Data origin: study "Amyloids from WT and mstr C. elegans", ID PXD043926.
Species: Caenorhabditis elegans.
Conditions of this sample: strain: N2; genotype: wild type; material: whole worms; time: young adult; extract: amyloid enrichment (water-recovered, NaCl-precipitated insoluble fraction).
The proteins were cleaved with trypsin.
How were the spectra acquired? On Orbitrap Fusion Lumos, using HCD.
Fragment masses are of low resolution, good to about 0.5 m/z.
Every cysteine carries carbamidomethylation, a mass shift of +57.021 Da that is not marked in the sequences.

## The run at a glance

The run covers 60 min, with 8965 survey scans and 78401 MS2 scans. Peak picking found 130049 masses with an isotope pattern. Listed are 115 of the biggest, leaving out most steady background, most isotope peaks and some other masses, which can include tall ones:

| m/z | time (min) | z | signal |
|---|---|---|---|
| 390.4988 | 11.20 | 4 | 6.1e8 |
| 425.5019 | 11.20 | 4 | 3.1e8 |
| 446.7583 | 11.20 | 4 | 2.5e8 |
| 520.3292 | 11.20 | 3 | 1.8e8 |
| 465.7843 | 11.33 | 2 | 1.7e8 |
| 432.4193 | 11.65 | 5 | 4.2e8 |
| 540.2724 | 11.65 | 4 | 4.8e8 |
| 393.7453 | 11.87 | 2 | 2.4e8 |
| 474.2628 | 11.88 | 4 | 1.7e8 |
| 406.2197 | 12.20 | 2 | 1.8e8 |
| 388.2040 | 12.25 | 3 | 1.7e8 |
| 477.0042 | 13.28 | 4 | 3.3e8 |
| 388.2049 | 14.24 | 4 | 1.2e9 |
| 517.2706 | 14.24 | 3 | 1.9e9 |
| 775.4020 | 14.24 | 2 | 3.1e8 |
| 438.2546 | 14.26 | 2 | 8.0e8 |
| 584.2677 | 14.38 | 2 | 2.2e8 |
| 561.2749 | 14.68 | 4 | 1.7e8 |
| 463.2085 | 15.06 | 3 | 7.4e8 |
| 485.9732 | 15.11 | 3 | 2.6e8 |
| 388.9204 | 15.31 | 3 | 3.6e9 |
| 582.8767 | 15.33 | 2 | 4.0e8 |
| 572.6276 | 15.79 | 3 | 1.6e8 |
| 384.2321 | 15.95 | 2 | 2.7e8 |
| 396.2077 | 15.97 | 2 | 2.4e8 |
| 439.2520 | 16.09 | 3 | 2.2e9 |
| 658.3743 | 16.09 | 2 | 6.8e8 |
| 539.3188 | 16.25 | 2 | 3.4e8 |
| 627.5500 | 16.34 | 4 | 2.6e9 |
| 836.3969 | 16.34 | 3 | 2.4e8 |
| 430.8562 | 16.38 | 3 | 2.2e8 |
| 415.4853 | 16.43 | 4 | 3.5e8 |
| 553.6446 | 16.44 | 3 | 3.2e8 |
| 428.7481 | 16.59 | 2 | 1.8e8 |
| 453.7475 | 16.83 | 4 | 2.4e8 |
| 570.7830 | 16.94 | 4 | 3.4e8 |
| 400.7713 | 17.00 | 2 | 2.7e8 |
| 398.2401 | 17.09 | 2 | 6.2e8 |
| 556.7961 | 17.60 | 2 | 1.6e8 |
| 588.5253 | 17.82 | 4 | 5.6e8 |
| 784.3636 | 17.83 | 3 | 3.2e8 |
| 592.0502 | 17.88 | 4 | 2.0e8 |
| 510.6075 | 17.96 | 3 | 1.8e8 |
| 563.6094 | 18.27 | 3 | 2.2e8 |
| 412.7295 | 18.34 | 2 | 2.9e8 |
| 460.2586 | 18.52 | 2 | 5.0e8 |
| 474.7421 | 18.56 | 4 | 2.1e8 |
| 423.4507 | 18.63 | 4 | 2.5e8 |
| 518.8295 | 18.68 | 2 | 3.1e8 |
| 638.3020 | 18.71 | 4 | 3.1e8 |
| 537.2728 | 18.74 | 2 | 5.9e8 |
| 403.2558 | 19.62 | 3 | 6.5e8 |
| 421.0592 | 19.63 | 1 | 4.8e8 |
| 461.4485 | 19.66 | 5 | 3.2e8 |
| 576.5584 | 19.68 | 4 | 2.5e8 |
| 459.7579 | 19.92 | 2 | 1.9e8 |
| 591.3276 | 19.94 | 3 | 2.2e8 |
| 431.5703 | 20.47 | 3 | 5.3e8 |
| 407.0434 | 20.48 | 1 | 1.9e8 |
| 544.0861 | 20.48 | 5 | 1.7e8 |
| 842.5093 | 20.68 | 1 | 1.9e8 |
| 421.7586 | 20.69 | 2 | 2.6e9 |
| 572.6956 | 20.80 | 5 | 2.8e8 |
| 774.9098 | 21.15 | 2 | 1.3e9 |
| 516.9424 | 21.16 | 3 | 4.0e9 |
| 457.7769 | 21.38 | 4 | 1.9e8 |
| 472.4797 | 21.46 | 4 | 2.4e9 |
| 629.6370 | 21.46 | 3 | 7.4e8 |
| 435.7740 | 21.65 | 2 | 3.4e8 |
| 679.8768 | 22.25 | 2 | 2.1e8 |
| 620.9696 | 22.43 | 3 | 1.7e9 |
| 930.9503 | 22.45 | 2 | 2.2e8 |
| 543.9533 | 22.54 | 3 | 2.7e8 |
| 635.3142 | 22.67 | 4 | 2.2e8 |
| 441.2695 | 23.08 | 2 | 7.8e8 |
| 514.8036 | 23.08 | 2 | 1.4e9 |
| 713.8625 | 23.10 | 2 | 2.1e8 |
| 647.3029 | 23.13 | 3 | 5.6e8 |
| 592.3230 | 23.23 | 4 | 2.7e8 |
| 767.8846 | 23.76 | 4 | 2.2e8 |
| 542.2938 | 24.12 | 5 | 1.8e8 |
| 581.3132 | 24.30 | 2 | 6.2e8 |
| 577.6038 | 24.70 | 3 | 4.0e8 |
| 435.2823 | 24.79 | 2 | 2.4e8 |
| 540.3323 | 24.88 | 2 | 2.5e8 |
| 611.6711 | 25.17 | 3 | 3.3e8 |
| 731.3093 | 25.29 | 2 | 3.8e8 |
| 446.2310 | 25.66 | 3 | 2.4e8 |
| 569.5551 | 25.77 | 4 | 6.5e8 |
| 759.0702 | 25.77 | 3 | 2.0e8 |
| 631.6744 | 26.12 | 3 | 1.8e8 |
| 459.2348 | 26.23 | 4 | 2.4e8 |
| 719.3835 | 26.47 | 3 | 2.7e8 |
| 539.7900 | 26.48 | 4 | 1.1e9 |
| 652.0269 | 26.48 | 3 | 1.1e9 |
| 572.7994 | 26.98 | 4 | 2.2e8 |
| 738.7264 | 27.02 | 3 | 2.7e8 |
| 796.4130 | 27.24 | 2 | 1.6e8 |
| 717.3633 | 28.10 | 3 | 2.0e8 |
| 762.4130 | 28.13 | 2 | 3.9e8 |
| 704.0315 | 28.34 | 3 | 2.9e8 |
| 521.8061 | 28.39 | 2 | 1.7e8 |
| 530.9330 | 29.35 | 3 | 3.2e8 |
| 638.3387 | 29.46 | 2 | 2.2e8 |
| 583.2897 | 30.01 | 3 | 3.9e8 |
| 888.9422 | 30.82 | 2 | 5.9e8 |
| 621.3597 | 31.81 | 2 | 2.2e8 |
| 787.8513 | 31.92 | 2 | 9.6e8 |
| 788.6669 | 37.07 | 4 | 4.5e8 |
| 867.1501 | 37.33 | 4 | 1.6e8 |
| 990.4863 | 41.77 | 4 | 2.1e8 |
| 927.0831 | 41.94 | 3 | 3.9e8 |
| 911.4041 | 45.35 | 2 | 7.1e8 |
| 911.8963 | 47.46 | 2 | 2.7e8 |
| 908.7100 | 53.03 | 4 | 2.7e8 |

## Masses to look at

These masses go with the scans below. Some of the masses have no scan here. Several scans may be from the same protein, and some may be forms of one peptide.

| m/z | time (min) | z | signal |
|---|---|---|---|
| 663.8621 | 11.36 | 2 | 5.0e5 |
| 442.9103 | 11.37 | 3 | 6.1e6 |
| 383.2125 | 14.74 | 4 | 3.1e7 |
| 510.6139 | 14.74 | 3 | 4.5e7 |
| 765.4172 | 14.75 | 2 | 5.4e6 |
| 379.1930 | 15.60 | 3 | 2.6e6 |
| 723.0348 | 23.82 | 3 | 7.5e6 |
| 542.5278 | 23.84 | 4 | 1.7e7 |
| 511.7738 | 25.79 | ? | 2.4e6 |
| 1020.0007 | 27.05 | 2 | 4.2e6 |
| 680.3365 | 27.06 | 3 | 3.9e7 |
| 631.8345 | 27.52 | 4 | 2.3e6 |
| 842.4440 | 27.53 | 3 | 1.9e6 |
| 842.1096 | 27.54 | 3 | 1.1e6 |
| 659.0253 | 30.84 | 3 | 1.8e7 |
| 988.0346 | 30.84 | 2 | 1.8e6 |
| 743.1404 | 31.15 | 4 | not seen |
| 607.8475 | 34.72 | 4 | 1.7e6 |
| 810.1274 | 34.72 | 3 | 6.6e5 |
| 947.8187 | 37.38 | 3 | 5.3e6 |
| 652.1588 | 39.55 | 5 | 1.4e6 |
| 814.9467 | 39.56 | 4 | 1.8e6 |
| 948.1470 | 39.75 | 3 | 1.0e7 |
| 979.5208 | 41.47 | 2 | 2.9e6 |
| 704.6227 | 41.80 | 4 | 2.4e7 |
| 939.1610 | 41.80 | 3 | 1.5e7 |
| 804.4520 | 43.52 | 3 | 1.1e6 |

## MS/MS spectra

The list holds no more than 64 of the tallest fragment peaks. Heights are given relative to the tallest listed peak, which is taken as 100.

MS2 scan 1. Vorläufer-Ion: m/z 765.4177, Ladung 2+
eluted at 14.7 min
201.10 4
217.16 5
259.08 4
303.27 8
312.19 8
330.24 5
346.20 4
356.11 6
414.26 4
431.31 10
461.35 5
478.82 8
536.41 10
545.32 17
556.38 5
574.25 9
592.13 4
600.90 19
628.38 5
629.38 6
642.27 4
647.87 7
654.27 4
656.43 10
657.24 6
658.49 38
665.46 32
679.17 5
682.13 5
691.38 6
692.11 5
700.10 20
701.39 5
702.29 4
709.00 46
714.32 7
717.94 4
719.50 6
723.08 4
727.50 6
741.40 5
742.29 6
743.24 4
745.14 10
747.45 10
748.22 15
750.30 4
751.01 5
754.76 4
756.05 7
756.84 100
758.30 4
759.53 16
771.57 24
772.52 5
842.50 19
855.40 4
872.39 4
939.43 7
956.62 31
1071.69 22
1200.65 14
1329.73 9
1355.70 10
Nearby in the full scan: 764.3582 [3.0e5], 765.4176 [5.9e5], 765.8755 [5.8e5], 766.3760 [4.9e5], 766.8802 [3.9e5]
Identified fragments:
b2	201.10
y2	303.27
b3-H2O	312.19
b3	330.24
y3-NH3	414.26
y3	431.31
y8^2+	478.82
y9^2+	536.41
y4	545.32
b5-H2O	556.38
b5	574.25
y10^2+	600.90
y11-H2O^2+	656.43
y5	658.49
y11^2+	665.46
y12-H2O^2+	700.10
y12^2+	709.00
b7-H2O	741.40
b7-NH3	742.29
b7-NH3 isotope	743.24
p-H2O^2+	756.84
b7	759.53
y6	771.57
y6 isotope	772.52
y7	842.50
b8-NH3	855.40
b8	872.39
y8	956.62
y9	1071.69
y10	1200.65
y11	1329.73
b12	1355.70
Candidates:
  LSEEDNAILNKKR: 0.99
Source protein: Small ribosomal subunit protein eS8 (rps-8, P48156)

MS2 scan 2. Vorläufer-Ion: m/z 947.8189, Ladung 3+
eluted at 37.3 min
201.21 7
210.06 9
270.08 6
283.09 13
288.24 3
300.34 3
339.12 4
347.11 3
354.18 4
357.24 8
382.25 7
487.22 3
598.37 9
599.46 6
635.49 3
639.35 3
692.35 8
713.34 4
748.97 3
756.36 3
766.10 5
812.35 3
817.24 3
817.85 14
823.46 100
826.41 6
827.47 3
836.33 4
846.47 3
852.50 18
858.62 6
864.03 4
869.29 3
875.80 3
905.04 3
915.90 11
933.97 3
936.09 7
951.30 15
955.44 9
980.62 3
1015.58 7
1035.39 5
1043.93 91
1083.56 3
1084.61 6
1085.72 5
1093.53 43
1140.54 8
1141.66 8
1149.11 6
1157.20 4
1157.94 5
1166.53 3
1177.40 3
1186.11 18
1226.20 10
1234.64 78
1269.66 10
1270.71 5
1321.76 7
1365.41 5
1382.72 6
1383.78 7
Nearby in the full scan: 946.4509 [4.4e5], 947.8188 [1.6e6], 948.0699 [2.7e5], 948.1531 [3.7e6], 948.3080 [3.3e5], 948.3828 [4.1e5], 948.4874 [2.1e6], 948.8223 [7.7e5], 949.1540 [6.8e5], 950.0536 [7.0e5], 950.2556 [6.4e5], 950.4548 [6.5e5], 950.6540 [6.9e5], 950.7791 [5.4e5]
Identified fragments:
b2	201.21
y4	598.37
y10^2+	635.49
b7-H2O	639.35
y5	713.34
b8	756.36
y22^3+	823.46
y6	826.41
y6 isotope	827.47
y23^3+	852.50
y14^2+	858.62
y15^2+	915.90
y16^2+	951.30
y7	955.44
y18^2+	1043.93
y8	1083.56
y19^2+	1093.53
y9	1140.54
y20^2+	1157.20
y10	1269.66
y10 isotope	1270.71
y11	1382.72
y11 isotope	1383.78
Candidates:
  ISSSPGQVGQANGYILEGKELDFYLR: 0.99
Source protein: Small ribosomal subunit protein eS8 (rps-8, P48156)

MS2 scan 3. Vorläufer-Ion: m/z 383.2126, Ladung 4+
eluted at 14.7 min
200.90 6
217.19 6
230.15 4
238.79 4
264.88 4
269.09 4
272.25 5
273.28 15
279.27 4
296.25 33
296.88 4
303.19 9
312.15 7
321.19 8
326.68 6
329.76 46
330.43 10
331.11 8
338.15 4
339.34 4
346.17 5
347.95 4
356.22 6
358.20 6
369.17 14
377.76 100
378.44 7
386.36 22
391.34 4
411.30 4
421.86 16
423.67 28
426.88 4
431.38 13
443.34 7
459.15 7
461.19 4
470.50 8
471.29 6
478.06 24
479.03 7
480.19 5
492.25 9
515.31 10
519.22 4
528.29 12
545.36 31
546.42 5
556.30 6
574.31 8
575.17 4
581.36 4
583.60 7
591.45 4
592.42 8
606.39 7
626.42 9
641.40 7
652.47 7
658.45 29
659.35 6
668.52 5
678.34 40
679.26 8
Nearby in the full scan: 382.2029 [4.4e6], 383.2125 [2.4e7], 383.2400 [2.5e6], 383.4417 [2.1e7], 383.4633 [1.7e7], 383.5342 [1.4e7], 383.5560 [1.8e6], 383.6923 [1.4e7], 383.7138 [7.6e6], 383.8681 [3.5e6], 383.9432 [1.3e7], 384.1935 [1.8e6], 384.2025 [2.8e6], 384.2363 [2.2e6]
Same neutral mass as scan 1, in a different charge state and at about the same time. The peaks in common include that scan's b5, y2, y3, y4 and y5.
Identified fragments:
y4^2+	273.28
y2	303.19
y5^2+	329.76
y6^2+	386.36
y7^2+	421.86
y3	431.38
b4	459.15
y4-NH3	528.29
y4	545.36
y4 isotope	546.42
b5	574.31
b5 isotope	575.17
y5	658.45
y5 isotope	659.35
b12^2+	678.34
Candidates:
  LSEEDNAILNKKR: 0.99
Source protein: Small ribosomal subunit protein eS8 (rps-8, P48156)

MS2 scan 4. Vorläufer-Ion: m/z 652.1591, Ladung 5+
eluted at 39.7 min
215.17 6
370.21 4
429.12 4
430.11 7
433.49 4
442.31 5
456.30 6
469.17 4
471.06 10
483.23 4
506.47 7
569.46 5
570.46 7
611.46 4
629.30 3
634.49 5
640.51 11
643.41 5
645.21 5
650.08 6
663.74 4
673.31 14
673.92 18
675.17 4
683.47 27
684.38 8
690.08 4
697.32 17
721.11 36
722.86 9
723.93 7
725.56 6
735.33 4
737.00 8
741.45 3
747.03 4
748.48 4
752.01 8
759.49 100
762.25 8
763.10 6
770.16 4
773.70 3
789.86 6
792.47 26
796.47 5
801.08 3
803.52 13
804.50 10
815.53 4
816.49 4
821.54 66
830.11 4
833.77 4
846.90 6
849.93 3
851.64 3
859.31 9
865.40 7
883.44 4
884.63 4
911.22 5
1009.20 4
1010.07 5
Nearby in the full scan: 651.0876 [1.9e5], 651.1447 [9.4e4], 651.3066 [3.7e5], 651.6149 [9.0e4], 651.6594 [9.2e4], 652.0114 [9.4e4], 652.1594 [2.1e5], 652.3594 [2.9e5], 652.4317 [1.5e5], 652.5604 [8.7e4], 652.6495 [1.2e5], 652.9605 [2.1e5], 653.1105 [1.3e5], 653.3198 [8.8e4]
Identified fragments:
b2	215.17
y4	456.30
y8^2+	471.06
y5	569.46
b6	570.46
y6	640.51
b7	683.47
b7 isotope	684.38
y17^3+	697.32
y18^3+	721.11
y19^3+	759.49
y20^3+	792.47
b8	796.47
y7	803.52
y21^3+	821.54
b17^2+	884.63
Candidates:
  TLVKGAIISVDAAPFRQWYEAHYALPLAR: 0.99
Source protein: Small ribosomal subunit protein eS8 (rps-8, P48156)

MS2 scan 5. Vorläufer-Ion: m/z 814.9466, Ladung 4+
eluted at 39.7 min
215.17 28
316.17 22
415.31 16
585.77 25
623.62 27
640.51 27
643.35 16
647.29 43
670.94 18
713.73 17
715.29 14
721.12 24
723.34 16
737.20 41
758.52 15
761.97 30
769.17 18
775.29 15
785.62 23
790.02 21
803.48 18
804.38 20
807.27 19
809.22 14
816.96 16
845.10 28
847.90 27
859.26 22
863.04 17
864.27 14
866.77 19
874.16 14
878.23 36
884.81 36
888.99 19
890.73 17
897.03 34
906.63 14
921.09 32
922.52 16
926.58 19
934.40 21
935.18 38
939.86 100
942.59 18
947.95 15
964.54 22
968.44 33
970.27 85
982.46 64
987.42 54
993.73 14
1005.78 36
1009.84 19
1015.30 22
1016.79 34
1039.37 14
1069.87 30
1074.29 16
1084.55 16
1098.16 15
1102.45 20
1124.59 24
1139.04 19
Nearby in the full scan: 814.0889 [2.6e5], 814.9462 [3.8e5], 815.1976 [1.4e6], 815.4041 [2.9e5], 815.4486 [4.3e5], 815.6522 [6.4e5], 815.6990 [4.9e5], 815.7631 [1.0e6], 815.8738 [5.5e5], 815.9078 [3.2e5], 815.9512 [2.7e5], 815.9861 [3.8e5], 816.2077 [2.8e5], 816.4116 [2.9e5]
The same neutral mass as scan 4, in a different charge state and at about the same time. The peaks in common include that scan's b2, b17^2+, y6 and y7.
Identified fragments:
b2	215.17
y6	640.51
y7	803.48
b17^2+	884.81
y8-H2O	922.52
b10	982.46
y16^2+	1009.84
Candidates:
  TLVKGAIISVDAAPFRQWYEAHYALPLAR: 0.90
Source protein: Small ribosomal subunit protein eS8 (rps-8, P48156)

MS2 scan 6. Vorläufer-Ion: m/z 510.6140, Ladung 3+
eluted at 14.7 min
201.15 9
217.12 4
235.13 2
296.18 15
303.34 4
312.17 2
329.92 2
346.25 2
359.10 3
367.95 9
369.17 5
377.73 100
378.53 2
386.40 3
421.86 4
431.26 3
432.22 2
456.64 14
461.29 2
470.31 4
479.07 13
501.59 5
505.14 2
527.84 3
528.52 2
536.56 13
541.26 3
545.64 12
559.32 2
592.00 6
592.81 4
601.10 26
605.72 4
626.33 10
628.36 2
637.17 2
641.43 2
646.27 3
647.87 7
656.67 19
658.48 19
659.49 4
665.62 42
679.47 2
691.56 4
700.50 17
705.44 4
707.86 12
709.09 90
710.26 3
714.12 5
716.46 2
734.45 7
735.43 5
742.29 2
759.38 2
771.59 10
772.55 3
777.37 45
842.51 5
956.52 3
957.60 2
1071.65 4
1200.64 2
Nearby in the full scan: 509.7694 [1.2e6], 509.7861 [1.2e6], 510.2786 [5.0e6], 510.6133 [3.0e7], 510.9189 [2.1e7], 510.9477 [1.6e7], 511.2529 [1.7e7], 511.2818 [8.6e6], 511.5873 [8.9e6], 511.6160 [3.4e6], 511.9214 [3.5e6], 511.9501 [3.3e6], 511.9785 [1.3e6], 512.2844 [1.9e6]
Same neutral mass as scan 1, in a different charge state and at about the same time. Recurring here: scan 1's y7, y8^2+, y9, y9^2+, y10, y10^2+, y11^2+ and y12^2+.
Identified fragments:
b2	201.15
y2	303.34
b3-H2O	312.17
y6^2+	386.40
y7^2+	421.86
y8^2+	479.07
y9^2+	536.56
b10-H2O^2+	541.26
y10^2+	601.10
y5-NH3	641.43
y11-H2O^2+	656.67
y5	658.48
y5 isotope	659.49
y11^2+	665.62
y12^2+	709.09
b7-NH3	742.29
b7	759.38
y6	771.59
y6 isotope	772.55
y7	842.51
y9	1071.65
y10	1200.64
Candidates:
  LSEEDNAILNKKR: 0.99
Source protein: Small ribosomal subunit protein eS8 (rps-8, P48156)

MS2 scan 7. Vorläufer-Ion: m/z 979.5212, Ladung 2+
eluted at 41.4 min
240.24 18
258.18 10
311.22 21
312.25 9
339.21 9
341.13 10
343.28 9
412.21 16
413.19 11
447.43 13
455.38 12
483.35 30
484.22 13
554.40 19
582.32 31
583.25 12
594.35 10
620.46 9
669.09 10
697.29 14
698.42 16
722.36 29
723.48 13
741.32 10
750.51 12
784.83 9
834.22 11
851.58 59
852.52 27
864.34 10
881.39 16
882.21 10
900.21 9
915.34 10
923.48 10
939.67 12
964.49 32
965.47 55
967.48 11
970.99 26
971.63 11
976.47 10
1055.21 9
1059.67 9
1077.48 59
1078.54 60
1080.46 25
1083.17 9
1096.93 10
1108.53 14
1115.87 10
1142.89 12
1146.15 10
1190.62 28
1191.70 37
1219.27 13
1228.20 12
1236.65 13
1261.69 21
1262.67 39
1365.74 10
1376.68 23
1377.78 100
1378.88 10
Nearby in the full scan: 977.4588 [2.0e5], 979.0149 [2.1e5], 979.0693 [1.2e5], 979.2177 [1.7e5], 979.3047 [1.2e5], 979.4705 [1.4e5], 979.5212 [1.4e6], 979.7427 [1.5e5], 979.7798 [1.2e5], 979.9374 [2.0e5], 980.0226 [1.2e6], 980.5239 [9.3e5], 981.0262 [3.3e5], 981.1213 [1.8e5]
Identified fragments:
b2	240.24
b3	341.13
b4	412.21
b5	483.35
b5 isotope	484.22
a6 or b11^2+	554.40
b6	582.32
b6 isotope	583.25
y5	594.35
b7	697.29
y6	722.36
y6 isotope	723.48
y7	851.58
y7 isotope	852.52
b9	881.39
b9 isotope	882.21
y8	964.49
b10-H2O	976.47
y9	1077.48
y10	1190.62
b12	1236.65
y11	1261.69
y12	1376.68
Candidates:
  (-17.03)-QKTAAVDALLIEQFNTGR: 0.99
Source protein: Small ribosomal subunit protein eS8 (rps-8, P48156)

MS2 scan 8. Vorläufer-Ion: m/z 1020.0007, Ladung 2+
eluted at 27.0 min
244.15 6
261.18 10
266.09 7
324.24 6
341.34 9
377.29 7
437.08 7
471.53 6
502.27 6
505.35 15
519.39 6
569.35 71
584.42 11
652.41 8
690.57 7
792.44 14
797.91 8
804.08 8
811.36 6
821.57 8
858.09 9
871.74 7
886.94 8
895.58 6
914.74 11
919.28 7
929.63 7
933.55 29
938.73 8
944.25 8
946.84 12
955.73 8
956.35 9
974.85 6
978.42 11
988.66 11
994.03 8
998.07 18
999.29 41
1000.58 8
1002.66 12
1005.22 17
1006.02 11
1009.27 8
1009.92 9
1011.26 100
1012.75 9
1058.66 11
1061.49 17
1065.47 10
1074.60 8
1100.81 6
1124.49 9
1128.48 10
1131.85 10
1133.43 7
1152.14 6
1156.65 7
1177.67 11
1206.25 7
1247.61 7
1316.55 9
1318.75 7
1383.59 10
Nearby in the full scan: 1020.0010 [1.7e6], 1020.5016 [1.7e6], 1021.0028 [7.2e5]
Identified fragments:
b3-NH3	324.24
b3	341.34
y3	377.29
y4	505.35
b5	569.35
y7	792.44
y8	978.42
p-H2O^2+	1011.26
b10	1061.49
y9	1065.47
b11	1247.61
b12	1318.75
y12	1383.59
Candidates:
  ALRLDSGNFSWASEQTTR: 0.99
Source protein: Small ribosomal subunit protein eS8 (rps-8, P48156)

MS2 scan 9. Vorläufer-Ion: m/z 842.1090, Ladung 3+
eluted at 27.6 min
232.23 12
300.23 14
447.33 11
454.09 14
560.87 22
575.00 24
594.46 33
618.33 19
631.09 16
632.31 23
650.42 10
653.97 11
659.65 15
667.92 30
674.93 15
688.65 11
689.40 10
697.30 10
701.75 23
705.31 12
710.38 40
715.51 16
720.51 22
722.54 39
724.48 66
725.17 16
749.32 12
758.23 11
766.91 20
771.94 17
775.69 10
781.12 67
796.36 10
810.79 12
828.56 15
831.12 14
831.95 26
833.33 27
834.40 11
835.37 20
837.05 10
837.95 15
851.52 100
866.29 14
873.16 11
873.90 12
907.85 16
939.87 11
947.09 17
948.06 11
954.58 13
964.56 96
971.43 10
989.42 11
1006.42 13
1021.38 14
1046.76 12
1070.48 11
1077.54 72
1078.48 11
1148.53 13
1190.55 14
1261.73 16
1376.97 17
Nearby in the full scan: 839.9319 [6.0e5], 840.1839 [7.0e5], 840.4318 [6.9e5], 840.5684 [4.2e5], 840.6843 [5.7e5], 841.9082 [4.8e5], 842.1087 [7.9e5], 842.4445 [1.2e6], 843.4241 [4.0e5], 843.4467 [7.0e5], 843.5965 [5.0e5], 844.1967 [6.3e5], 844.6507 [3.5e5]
Relative to scan 7, the neutral mass is about 566.28 Da heavier. Recurring here: scan 7's y5, y6, y7, y8, y9, y11 and y12.
Identified fragments:
y2	232.23
y4	447.33
b10^2+	575.00
y5	594.46
b11^2+	632.31
a5	650.42
b12^2+	667.92
b13-H2O^2+	715.51
y6	722.54
b13^2+	724.48
b14^2+	781.12
b15^2+	837.95
y7	851.52
y8	964.56
y9	1077.54
y9 isotope	1078.48
y11	1261.73
y12	1376.97
Candidates:
  YTERQKTAAVDALLIEQFNTGR: 0.99
Source protein: Small ribosomal subunit protein eS8 (rps-8, P48156)

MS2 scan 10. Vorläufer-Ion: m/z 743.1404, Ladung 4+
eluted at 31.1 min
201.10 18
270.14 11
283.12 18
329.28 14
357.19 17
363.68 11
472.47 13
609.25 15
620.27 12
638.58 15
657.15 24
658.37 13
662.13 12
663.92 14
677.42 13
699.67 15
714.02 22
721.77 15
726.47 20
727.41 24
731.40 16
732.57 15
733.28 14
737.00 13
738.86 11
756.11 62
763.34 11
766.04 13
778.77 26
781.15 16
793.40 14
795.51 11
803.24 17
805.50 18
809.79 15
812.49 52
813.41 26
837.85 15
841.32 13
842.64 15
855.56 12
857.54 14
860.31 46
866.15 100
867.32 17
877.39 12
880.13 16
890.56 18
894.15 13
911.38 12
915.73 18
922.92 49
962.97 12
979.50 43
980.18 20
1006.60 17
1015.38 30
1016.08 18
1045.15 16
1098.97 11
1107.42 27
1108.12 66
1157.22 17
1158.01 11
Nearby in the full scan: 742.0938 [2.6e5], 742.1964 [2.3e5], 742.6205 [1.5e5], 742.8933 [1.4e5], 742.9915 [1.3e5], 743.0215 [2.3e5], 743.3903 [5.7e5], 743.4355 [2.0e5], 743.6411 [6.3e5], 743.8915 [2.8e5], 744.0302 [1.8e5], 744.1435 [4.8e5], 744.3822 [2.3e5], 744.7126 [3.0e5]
Relative to scan 2, the neutral mass is about 128.10 Da heavier. Recurring here: that scan's b2. Moved by the same mass, divided by the ion's charge: scan 2's y4 to 726.47 (y5 here), y5 to 841.32 (y6 here), y14^2+ to 922.92 (y15^2+ here), y15^2+ to 979.50 (y16^2+ here), y16^2+ to 1015.38 (y17^2+ here).
Identified fragments:
b2	201.10
b3-H2O	270.14
b4-H2O	357.19
b7	657.15
y5	726.47
y12^2+ or b8	756.11
y13^2+	812.49
y6	841.32
b17-H2O^2+	842.64
y23^3+	866.15
b18^2+	880.13
y14^2+	894.15
y15^2+	922.92
y16^2+	979.50
y17^2+	1015.38
y19^2+	1107.42
y20^2+	1157.22
Candidates:
  ISSSPGQVGQANGYILEGKELDFYLRK: 0.99
Source protein: Small ribosomal subunit protein eS8 (rps-8, P48156)

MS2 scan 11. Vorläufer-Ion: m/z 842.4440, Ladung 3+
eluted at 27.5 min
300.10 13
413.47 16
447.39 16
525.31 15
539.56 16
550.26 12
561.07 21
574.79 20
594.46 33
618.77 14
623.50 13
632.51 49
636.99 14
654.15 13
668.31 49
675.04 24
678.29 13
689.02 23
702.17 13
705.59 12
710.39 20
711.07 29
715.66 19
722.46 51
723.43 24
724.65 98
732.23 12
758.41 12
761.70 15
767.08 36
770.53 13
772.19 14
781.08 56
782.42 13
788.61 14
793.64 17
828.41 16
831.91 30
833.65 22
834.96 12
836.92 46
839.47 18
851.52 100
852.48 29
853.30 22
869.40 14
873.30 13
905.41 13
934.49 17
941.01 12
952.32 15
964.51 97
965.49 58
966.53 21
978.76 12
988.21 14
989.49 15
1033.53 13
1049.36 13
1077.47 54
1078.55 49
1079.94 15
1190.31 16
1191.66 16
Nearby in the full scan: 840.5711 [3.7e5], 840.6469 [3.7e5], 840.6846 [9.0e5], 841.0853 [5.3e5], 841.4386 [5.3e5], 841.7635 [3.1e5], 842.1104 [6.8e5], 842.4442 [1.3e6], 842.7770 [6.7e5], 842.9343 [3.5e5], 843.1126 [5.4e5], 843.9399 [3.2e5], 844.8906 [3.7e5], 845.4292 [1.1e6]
Identified fragments:
y4	447.39
b9^2+	525.31
y9^2+	539.56
b4	550.26
y5	594.46
b11^2+	632.51
b12^2+	668.31
b5	678.29
y12^2+	689.02
b13-H2O^2+	715.66
y6	722.46
y6 isotope	723.43
b13^2+	724.65
b14-H2O^2+	772.19
b14^2+	781.08
y7	851.52
y7 isotope	852.48
y8	964.51
y8 isotope	965.49
b8	978.76
y18^2+	988.21
y9	1077.47
Candidates:
  YTERQKTAAVDALLIEQFNTGR as its M+1 isotope: 0.99
Source protein: Small ribosomal subunit protein eS8 (rps-8, P48156)

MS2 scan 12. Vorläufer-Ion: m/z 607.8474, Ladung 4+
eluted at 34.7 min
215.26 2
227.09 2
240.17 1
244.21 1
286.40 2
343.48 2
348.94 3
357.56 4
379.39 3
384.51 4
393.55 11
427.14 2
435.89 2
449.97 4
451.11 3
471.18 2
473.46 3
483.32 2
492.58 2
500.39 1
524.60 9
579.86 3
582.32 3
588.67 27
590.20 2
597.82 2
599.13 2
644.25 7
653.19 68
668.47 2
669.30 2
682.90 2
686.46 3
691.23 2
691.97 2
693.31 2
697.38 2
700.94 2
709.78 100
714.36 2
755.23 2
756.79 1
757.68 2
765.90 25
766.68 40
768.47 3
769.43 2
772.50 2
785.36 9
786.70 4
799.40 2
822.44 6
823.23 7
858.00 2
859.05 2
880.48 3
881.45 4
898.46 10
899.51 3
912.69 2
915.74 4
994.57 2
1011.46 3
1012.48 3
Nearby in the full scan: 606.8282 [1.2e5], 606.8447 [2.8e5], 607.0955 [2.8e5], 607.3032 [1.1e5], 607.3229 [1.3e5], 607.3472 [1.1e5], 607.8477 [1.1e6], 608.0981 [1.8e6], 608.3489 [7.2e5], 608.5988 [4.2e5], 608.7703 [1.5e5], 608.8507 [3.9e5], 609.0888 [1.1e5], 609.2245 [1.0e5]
Identified fragments:
b4^2+	215.26
b8^2+ or y7^2+	393.55
y9^2+	524.60
b6-NH3	582.32
y10^2+	588.67
y11^2+ or b18^3+	653.19
y6-NH3	668.47
y12^2+	709.78
b7	714.36
y13^2+	765.90
b8	785.36
y15^2+	858.00
b9-H2O	880.48
b9-NH3	881.45
b9	898.46
b9 isotope	899.51
y16^2+	915.74
b10	1011.46
Candidates:
  QKTAAVDALLIEQFNTGRLLAR: 0.99
Source protein: Small ribosomal subunit protein eS8 (rps-8, P48156)

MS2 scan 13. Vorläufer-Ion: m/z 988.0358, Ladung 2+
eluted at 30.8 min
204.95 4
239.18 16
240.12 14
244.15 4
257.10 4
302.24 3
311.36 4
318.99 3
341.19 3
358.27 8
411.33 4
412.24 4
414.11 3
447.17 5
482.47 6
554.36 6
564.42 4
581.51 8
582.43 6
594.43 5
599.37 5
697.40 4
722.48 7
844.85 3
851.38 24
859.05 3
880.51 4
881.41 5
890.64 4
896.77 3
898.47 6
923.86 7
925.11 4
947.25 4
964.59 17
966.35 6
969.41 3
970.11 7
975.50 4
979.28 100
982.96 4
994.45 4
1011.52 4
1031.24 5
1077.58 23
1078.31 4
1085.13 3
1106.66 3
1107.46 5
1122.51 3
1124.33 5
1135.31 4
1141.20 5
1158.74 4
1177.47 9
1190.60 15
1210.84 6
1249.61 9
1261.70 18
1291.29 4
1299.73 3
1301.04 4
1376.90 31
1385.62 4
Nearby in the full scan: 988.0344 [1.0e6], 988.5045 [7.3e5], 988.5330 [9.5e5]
Relative to scan 7, this peptide measures about 17.03 Da heavier. The peaks in common include that scan's y5, y6, y7, y8, y9, y10, y11 and y12. Moved by the same mass: that scan's b2 to 257.10, b3 to 358.27, b6 to 599.37, b9 to 898.47.
Identified fragments:
b2-H2O	239.18
b2	257.10
b3-NH3	341.19
b3	358.27
b4-H2O	411.33
b4-NH3	412.24
y4	447.17
y5	594.43
b6	599.37
b7-NH3	697.40
y6	722.48
y7	851.38
b9-H2O	880.51
b9-NH3	881.41
b9	898.47
y8	964.59
p-H2O^2+	979.28
b10-NH3	994.45
b10	1011.52
y9	1077.58
b11-H2O	1106.66
y10	1190.60
y11	1261.70
y12	1376.90
Candidates:
  QKTAAVDALLIEQFNTGR: 0.99
Source protein: Small ribosomal subunit protein eS8 (rps-8, P48156)

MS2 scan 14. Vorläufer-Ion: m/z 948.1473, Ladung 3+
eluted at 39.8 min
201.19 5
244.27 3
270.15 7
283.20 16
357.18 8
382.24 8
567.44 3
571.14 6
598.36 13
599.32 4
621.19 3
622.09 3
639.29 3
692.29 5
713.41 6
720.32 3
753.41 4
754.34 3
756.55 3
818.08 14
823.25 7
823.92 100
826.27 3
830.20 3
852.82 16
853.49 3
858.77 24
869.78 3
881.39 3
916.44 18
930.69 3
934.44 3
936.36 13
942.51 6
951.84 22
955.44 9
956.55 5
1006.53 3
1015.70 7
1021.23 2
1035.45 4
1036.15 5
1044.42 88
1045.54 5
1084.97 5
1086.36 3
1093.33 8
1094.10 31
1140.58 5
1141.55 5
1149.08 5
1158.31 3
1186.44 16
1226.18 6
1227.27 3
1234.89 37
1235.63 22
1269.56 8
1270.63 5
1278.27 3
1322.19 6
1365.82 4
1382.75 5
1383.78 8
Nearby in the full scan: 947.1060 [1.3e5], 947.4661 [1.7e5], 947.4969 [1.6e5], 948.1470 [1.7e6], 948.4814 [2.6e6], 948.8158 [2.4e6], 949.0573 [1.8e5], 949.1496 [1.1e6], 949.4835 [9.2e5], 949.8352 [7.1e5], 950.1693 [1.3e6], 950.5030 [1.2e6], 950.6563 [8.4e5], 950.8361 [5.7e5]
Compared with scan 2, the neutral mass is about 0.99 Da heavier. Shared peaks include that scan's y9, y10, y11, y14^2+, y18^2+, y19^2+, y22^3+ and y23^3+.
Identified fragments:
b2	201.19
y4	598.36
y4 isotope	599.32
b7-H2O	639.29
y5	713.41
b8	756.55
y22^3+	823.92
y6	826.27
y13^2+	830.20
y23^3+	852.82
y14^2+	858.77
y15^2+	916.44
y16^2+	951.84
y7	955.44
y7 isotope	956.55
y17^2+	1015.70
y18^2+	1044.42
y19^2+	1093.33
y9	1140.58
y21^2+	1186.44
y22^2+	1234.89
y10	1269.56
y10 isotope	1270.63
y11	1382.75
Candidates:
  ISSSPGQVGQAN(+0.98)GYILEGKELDFYLR: 0.65
Source protein: Small ribosomal subunit protein eS8 (rps-8, P48156), if the peptide is right

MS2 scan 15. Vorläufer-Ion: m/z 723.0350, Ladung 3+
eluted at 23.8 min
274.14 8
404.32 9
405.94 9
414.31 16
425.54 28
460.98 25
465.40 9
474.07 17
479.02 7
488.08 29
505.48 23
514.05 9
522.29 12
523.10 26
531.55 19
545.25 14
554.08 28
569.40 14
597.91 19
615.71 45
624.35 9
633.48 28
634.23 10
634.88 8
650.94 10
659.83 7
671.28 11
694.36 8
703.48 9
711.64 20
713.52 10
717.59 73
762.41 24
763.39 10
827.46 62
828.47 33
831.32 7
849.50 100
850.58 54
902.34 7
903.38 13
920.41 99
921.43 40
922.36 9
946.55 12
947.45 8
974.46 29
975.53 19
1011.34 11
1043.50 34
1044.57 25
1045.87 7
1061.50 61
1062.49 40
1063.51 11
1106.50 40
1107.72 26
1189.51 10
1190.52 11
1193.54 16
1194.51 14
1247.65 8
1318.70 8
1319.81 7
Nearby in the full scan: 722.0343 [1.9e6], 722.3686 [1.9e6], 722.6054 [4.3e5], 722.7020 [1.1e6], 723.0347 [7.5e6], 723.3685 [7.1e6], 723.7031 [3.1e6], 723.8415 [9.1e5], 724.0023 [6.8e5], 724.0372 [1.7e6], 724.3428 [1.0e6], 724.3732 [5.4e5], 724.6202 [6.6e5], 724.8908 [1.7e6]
Compared with scan 8, the neutral mass is about 128.10 Da heavier. Shared peaks include scan 8's b5, b10, b11 and b12. Shifted by that mass: that scan's y3 to 505.48 (y4 here), y4 to 633.48 (y5 here), y7 to 920.41 (y8 here), y8 to 1106.50 (y9 here), y9 to 1193.54 (y10 here).
Identified fragments:
y3	404.32
b8^2+	414.31
y8^2+	460.98
b9-H2O^2+	479.02
b9^2+	488.08
y4	505.48
b10-H2O^2+	522.29
b10^2+	531.55
y9^2+	554.08
b5	569.40
b11^2+	624.35
y5	633.48
b12-H2O^2+	650.94
b12^2+	659.83
y11^2+	671.28
b13-H2O^2+	694.36
b13^2+	703.48
b7	713.52
y6	762.41
y6 isotope	763.39
b8	827.46
b8 isotope	828.47
y7-H2O	831.32
y7	849.50
y7 isotope	850.58
y8-H2O	902.34
y8-NH3	903.38
y8	920.41
y8 isotope	921.43
b9	974.46
b9 isotope	975.53
b18^2+	1011.34
b10-H2O	1043.50
b10-H2O isotope	1044.57
b10	1061.50
b10 isotope	1062.49
y9	1106.50
y10	1193.54
y10 isotope	1194.51
b11	1247.65
b12	1318.70
b12 isotope	1319.81
Candidates:
  ALRLDSGNFSWASEQTTRK: 0.99
Source protein: Small ribosomal subunit protein eS8 (rps-8, P48156)

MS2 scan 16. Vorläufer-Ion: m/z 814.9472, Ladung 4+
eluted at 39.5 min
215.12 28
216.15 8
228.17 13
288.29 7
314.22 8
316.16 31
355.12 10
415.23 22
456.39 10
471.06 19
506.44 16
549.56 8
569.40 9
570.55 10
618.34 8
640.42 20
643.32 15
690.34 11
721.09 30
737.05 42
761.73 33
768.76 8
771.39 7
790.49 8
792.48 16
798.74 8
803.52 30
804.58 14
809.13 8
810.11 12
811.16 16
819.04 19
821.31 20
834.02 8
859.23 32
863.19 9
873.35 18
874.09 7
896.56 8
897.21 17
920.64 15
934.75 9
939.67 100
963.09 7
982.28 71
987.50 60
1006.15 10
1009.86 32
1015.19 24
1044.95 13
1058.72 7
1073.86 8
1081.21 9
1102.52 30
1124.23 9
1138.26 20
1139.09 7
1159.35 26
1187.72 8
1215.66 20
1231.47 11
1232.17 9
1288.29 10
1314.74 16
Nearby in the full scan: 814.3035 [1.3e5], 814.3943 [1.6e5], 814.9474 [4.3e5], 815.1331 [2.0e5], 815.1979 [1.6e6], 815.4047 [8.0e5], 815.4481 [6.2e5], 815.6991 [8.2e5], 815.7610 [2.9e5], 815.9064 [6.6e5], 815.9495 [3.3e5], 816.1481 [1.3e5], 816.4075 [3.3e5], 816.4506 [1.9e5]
Same neutral mass as scan 4, in a different charge state and at about the same time. Shared peaks include that scan's b6, y4, y5, y6, y7, y8^2+, y18^3+ and y21^3+.
Identified fragments:
b2	215.12
y2-H2O	228.17
b3	314.22
y4	456.39
y8^2+	471.06
y9^2+	506.44
b11^2+	549.56
y5	569.40
b6	570.55
y6	640.42
y18^3+	721.09
y7	803.52
y7 isotope	804.58
b22^3+	819.04
y21^3+	821.31
y22^3+	859.23
b23^3+	873.35
b25^3+	934.75
y26^3+	982.28
y16^2+	1009.86
y27^3+	1015.19
y17^2+	1044.95
y19^2+	1138.26
b21^2+	1159.35
y20^2+	1187.72
y21^2+	1231.47
Candidates:
  TLVKGAIISVDAAPFRQWYEAHYALPLAR: 0.99
Source protein: Small ribosomal subunit protein eS8 (rps-8, P48156)

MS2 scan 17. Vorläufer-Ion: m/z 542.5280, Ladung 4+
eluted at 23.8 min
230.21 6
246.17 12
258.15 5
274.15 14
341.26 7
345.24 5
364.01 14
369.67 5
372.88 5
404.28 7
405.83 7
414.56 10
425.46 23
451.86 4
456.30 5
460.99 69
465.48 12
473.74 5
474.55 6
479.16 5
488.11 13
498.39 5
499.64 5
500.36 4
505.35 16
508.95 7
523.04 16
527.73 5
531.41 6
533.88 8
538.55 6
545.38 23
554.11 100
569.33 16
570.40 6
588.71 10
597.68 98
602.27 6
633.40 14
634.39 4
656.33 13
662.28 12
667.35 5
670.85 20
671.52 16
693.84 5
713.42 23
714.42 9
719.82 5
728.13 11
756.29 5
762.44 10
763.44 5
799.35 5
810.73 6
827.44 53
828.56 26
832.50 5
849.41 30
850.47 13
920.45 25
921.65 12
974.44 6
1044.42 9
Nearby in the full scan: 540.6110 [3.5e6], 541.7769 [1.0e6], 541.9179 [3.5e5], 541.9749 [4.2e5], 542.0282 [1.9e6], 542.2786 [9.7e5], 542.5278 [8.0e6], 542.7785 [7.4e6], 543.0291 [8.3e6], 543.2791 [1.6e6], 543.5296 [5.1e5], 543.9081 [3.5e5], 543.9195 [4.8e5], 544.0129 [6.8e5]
Same neutral mass as scan 15, at another charge and at about the same time. Recurring here: scan 15's y4, y5, y6, y7, y8, y8^2+, y9^2+ and y11^2+.
Identified fragments:
b3	341.26
y3	404.28
b8^2+	414.56
y7^2+	425.46
y8^2+	460.99
b9^2+	488.11
y4	505.35
b10^2+	531.41
y9^2+	554.11
b5	569.33
b5 isotope	570.40
y10^2+	597.68
y5	633.40
y5 isotope	634.39
b6	656.33
y11^2+	670.85
b7	713.42
b7 isotope	714.42
y12^2+	728.13
y13^2+	756.29
y6	762.44
y6 isotope	763.44
b8	827.44
b8 isotope	828.56
y7	849.41
y7 isotope	850.47
y8	920.45
b9	974.44
Candidates:
  ALRLDSGNFSWASEQTTRK: 0.99
Source protein: Small ribosomal subunit protein eS8 (rps-8, P48156)

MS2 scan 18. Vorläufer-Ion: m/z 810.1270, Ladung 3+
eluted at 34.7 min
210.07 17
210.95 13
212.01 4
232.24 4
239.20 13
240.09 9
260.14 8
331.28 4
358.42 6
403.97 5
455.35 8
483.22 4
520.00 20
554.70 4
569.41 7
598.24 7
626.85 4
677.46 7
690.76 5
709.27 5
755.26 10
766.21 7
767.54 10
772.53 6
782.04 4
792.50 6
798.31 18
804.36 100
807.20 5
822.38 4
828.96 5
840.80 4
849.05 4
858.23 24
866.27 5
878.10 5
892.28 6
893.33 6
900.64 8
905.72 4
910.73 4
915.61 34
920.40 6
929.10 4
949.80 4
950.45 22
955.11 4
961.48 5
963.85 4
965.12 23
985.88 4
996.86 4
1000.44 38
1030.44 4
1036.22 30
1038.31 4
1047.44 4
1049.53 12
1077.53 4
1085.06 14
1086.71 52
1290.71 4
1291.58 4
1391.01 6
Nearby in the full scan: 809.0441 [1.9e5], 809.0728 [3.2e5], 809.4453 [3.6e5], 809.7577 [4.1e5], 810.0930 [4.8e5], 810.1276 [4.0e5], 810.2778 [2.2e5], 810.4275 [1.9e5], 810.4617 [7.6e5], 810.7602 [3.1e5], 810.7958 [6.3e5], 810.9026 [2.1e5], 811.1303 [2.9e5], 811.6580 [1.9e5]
Same neutral mass as scan 12, at another charge and at about the same time. Recurring here: scan 12's y13^2+, y15^2+ and y16^2+.
Identified fragments:
b2-H2O	239.20
y4-NH3	455.35
b5-NH3	483.22
y13^2+	766.21
y21^3+ or b8-H2O	767.54
p-H2O^3+	804.36
y15^2+	858.23
y8	900.64
y16^2+	915.61
y17^2+	965.12
y18^2+	1000.44
y19^2+	1036.22
y20^2+	1086.71
Candidates:
  QKTAAVDALLIEQFNTGRLLAR: 0.99
Source protein: Small ribosomal subunit protein eS8 (rps-8, P48156)

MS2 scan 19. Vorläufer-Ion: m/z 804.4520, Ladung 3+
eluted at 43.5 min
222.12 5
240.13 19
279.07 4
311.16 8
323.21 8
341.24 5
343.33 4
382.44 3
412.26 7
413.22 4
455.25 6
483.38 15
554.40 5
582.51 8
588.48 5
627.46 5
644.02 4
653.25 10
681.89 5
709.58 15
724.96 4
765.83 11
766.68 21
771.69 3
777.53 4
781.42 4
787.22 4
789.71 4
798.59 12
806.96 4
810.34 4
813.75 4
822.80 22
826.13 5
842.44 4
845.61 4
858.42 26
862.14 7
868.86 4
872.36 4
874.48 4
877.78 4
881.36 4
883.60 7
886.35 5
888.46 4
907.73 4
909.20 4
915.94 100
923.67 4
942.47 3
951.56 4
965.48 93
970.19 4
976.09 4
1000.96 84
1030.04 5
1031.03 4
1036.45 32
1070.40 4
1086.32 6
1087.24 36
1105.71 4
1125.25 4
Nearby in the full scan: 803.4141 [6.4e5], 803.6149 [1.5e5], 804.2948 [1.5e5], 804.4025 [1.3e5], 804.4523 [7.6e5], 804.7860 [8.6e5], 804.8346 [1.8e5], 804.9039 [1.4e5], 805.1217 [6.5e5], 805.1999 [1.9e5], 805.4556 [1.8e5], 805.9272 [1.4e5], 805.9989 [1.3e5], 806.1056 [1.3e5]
Relative to scan 18, this peptide measures about 17.02 Da lighter. Shared peaks include scan 18's y13^2+, y15^2+, y16^2+, y17^2+ and y19^2+.
Identified fragments:
b2	240.13
b3-H2O	323.21
b4	412.26
b5	483.38
b6	582.51
y11^2+	653.25
y12^2+	709.58
y13^2+	765.83
p-H2O^3+	798.59
y14^2+	822.80
y15^2+	858.42
y16^2+	915.94
y17^2+	965.48
y18^2+	1000.96
y19^2+	1036.45
Candidates:
  (-17.03)-QKTAAVDALLIEQFNTGRLLAR: 0.99
Source protein: Small ribosomal subunit protein eS8 (rps-8, P48156)

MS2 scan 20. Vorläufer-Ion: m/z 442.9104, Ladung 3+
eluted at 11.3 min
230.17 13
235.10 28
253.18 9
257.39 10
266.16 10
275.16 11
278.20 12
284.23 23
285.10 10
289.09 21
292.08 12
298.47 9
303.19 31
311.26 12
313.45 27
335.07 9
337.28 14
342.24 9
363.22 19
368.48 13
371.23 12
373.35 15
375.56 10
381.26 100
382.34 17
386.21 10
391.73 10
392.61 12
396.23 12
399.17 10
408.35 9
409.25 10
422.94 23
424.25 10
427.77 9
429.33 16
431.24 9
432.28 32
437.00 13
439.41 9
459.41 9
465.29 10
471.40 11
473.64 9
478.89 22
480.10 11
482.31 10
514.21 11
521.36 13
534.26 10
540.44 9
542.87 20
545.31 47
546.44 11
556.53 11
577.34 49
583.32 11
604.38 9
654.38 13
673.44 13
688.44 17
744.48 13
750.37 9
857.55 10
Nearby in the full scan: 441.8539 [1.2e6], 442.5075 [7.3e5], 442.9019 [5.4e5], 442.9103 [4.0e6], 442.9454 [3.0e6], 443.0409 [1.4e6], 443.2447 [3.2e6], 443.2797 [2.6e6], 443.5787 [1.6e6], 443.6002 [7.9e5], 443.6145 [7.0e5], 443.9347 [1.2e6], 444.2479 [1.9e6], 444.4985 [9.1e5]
Identified fragments:
y2	284.23
b2	292.08
y3	381.26
y3 isotope	382.34
b8^2+	424.25
b4-H2O	432.28
y8^2+	439.41
b5	521.36
y5	577.34
b7	750.37
Candidates:
  YKTGATQPVPHK: 0.99
Source protein: Small ribosomal subunit protein eS8 (rps-8, P48156)

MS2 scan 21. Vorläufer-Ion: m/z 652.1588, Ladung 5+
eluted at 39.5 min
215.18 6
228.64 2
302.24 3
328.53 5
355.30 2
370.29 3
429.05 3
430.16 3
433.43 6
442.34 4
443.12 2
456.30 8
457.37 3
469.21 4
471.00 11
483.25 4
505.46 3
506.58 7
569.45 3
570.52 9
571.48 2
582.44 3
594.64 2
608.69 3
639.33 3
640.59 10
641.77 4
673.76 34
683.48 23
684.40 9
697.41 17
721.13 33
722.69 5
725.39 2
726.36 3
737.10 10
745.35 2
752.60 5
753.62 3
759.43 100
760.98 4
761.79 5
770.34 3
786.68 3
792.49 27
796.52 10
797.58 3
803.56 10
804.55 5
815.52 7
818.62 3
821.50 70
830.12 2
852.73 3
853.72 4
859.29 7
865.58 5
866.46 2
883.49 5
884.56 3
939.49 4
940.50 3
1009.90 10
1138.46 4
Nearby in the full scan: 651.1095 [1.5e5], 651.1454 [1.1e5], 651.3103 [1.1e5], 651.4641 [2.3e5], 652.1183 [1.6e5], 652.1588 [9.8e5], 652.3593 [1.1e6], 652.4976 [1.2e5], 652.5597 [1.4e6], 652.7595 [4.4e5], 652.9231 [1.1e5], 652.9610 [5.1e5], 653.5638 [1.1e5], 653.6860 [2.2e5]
The same neutral mass as scan 5, in a different charge state and at about the same time. The peaks in common include scan 5's b2, y6, y7 and y16^2+.
Identified fragments:
b2	215.18
y4^2+	228.64
b4	442.34
y4	456.30
y4 isotope	457.37
y8^2+	471.00
y5	569.45
b6	570.52
b6 isotope	571.48
y6	640.59
y6 isotope	641.77
y16^3+	673.76
b7	683.48
b7 isotope	684.40
y17^3+	697.41
y18^3+	721.13
y19^3+	759.43
y20^3+	792.49
b8	796.52
b8 isotope	797.58
y7	803.56
y7 isotope	804.55
y21^3+	821.50
b9-H2O	865.58
b9-H2O isotope	866.46
b9	883.49
y16^2+	1009.90
Candidates:
  TLVKGAIISVDAAPFRQWYEAHYALPLAR: 0.99
Source protein: Small ribosomal subunit protein eS8 (rps-8, P48156)

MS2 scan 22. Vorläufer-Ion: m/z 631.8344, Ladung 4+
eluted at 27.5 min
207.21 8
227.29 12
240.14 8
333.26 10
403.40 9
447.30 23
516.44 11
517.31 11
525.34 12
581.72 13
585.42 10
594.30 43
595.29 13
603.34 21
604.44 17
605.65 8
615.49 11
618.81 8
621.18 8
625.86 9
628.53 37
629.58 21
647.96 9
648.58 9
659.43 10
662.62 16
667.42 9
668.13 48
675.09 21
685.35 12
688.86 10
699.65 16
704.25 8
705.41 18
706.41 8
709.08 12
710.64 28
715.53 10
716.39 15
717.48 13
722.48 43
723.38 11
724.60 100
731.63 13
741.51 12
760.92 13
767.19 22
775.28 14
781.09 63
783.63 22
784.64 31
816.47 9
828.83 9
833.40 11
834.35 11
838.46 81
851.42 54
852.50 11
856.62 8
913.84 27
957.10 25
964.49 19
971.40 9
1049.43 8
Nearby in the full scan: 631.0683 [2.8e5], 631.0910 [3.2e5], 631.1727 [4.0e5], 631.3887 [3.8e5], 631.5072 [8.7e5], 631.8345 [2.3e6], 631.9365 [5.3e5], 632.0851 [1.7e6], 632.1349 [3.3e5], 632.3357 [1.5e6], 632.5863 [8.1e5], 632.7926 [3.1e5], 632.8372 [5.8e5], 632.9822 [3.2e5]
Same neutral mass as scan 9, in a different charge state and at about the same time. Recurring here: scan 9's b12^2+, b13^2+, b14^2+, y4, y5, y6, y7 and y8.
Identified fragments:
y3	333.26
y4	447.30
b9^2+	525.34
y5	594.30
y5 isotope	595.29
b12^2+	668.13
y12^2+	688.86
b13-H2O^2+	715.53
y6	722.48
y6 isotope	723.38
b13^2+	724.60
b14^2+	781.09
y7-H2O	833.40
y7	851.42
y7 isotope	852.50
b17-H2O^2+	957.10
y8	964.49
b9	1049.43
Candidates:
  YTERQKTAAVDALLIEQFNTGR: 0.99
Source protein: Small ribosomal subunit protein eS8 (rps-8, P48156)

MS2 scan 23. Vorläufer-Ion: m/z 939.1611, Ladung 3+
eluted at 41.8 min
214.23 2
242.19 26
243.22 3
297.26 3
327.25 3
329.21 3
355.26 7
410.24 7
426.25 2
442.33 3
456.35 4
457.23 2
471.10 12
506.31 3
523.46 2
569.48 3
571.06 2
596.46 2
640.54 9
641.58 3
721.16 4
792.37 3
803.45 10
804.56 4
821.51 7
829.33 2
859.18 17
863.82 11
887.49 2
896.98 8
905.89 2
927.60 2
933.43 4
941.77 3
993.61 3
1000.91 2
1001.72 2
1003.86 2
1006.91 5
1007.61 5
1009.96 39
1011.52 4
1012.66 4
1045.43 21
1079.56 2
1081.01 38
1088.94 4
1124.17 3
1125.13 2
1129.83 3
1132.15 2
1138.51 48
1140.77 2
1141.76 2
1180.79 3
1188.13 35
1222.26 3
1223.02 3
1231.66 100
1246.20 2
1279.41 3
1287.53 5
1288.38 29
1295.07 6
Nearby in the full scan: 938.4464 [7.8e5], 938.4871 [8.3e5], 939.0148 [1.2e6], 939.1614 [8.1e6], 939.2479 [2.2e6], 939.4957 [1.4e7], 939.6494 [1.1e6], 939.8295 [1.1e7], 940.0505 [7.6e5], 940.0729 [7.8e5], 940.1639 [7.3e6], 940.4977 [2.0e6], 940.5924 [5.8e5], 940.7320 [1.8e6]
Relative to scan 5, the neutral mass is about 441.30 Da lighter. The peaks in common include that scan's y6, y7 and y16^2+.
Identified fragments:
a3	214.23
b3	242.19
a4	327.25
b4	355.26
b5	442.33
y4	456.35
y8^2+	471.10
y9^2+	506.31
y5	569.48
y6	640.54
y6 isotope	641.58
y7	803.45
y7 isotope	804.56
y22^3+	859.18
y14^2+	887.49
y9-H2O	993.61
y16^2+	1009.96
y9	1011.52
y17^2+	1045.43
b19-H2O^2+	1079.56
y18^2+	1081.01
b20^2+	1124.17
y19^2+	1138.51
Candidates:
  GAIISVDAAPFRQWYEAHYALPLAR: 0.99
Source protein: Small ribosomal subunit protein eS8 (rps-8, P48156)

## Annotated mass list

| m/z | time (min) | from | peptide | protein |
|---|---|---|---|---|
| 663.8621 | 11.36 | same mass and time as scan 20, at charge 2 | YKTGATQPVPHK | rps-8 |
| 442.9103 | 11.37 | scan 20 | YKTGATQPVPHK | rps-8 |
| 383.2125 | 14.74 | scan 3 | LSEEDNAILNKKR | rps-8 |
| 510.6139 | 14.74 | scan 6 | LSEEDNAILNKKR | rps-8 |
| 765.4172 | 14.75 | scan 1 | LSEEDNAILNKKR | rps-8 |
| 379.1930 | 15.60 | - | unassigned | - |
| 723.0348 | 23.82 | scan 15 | ALRLDSGNFSWASEQTTRK | rps-8 |
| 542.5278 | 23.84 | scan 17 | ALRLDSGNFSWASEQTTRK | rps-8 |
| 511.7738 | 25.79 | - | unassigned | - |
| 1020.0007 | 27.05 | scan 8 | ALRLDSGNFSWASEQTTR | rps-8 |
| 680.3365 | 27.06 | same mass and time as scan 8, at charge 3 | ALRLDSGNFSWASEQTTR | rps-8 |
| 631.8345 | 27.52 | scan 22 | YTERQKTAAVDALLIEQFNTGR | rps-8 |
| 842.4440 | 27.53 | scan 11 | YTERQKTAAVDALLIEQFNTGR as its M+1 isotope | rps-8 |
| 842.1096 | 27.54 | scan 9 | YTERQKTAAVDALLIEQFNTGR | rps-8 |
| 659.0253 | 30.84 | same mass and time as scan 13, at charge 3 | QKTAAVDALLIEQFNTGR | rps-8 |
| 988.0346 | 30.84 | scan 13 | QKTAAVDALLIEQFNTGR | rps-8 |
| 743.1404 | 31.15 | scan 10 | ISSSPGQVGQANGYILEGKELDFYLRK | rps-8 |
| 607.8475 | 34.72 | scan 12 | QKTAAVDALLIEQFNTGRLLAR | rps-8 |
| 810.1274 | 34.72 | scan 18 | QKTAAVDALLIEQFNTGRLLAR | rps-8 |
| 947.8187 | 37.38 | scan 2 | ISSSPGQVGQANGYILEGKELDFYLR | rps-8 |
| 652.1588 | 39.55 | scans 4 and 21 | TLVKGAIISVDAAPFRQWYEAHYALPLAR | rps-8 |
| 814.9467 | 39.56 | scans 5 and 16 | TLVKGAIISVDAAPFRQWYEAHYALPLAR | rps-8 |
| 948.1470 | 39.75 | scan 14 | ISSSPGQVGQAN(+0.98)GYILEGKELDFYLR (uncertain) | rps-8, if the peptide is right |
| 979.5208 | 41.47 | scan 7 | (-17.03)-QKTAAVDALLIEQFNTGR | rps-8 |
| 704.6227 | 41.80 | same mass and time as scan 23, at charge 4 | GAIISVDAAPFRQWYEAHYALPLAR | rps-8 |
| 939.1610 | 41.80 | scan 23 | GAIISVDAAPFRQWYEAHYALPLAR | rps-8 |
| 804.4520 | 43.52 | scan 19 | (-17.03)-QKTAAVDALLIEQFNTGRLLAR | rps-8 |

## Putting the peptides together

- Scans 1, 2, 3, 4, 5, 6, 7, 8, 9, 10, 11, 12, 13, 15, 16, 17, 18, 19, 20, 21, 22 and 23: 11 peptides of Small ribosomal subunit protein eS8 (rps-8, P48156). These scans cover residues 12-23, 57-75, 95-123, 129-141 and 149-201 of its 208 residues. Scan 14 may belong here too.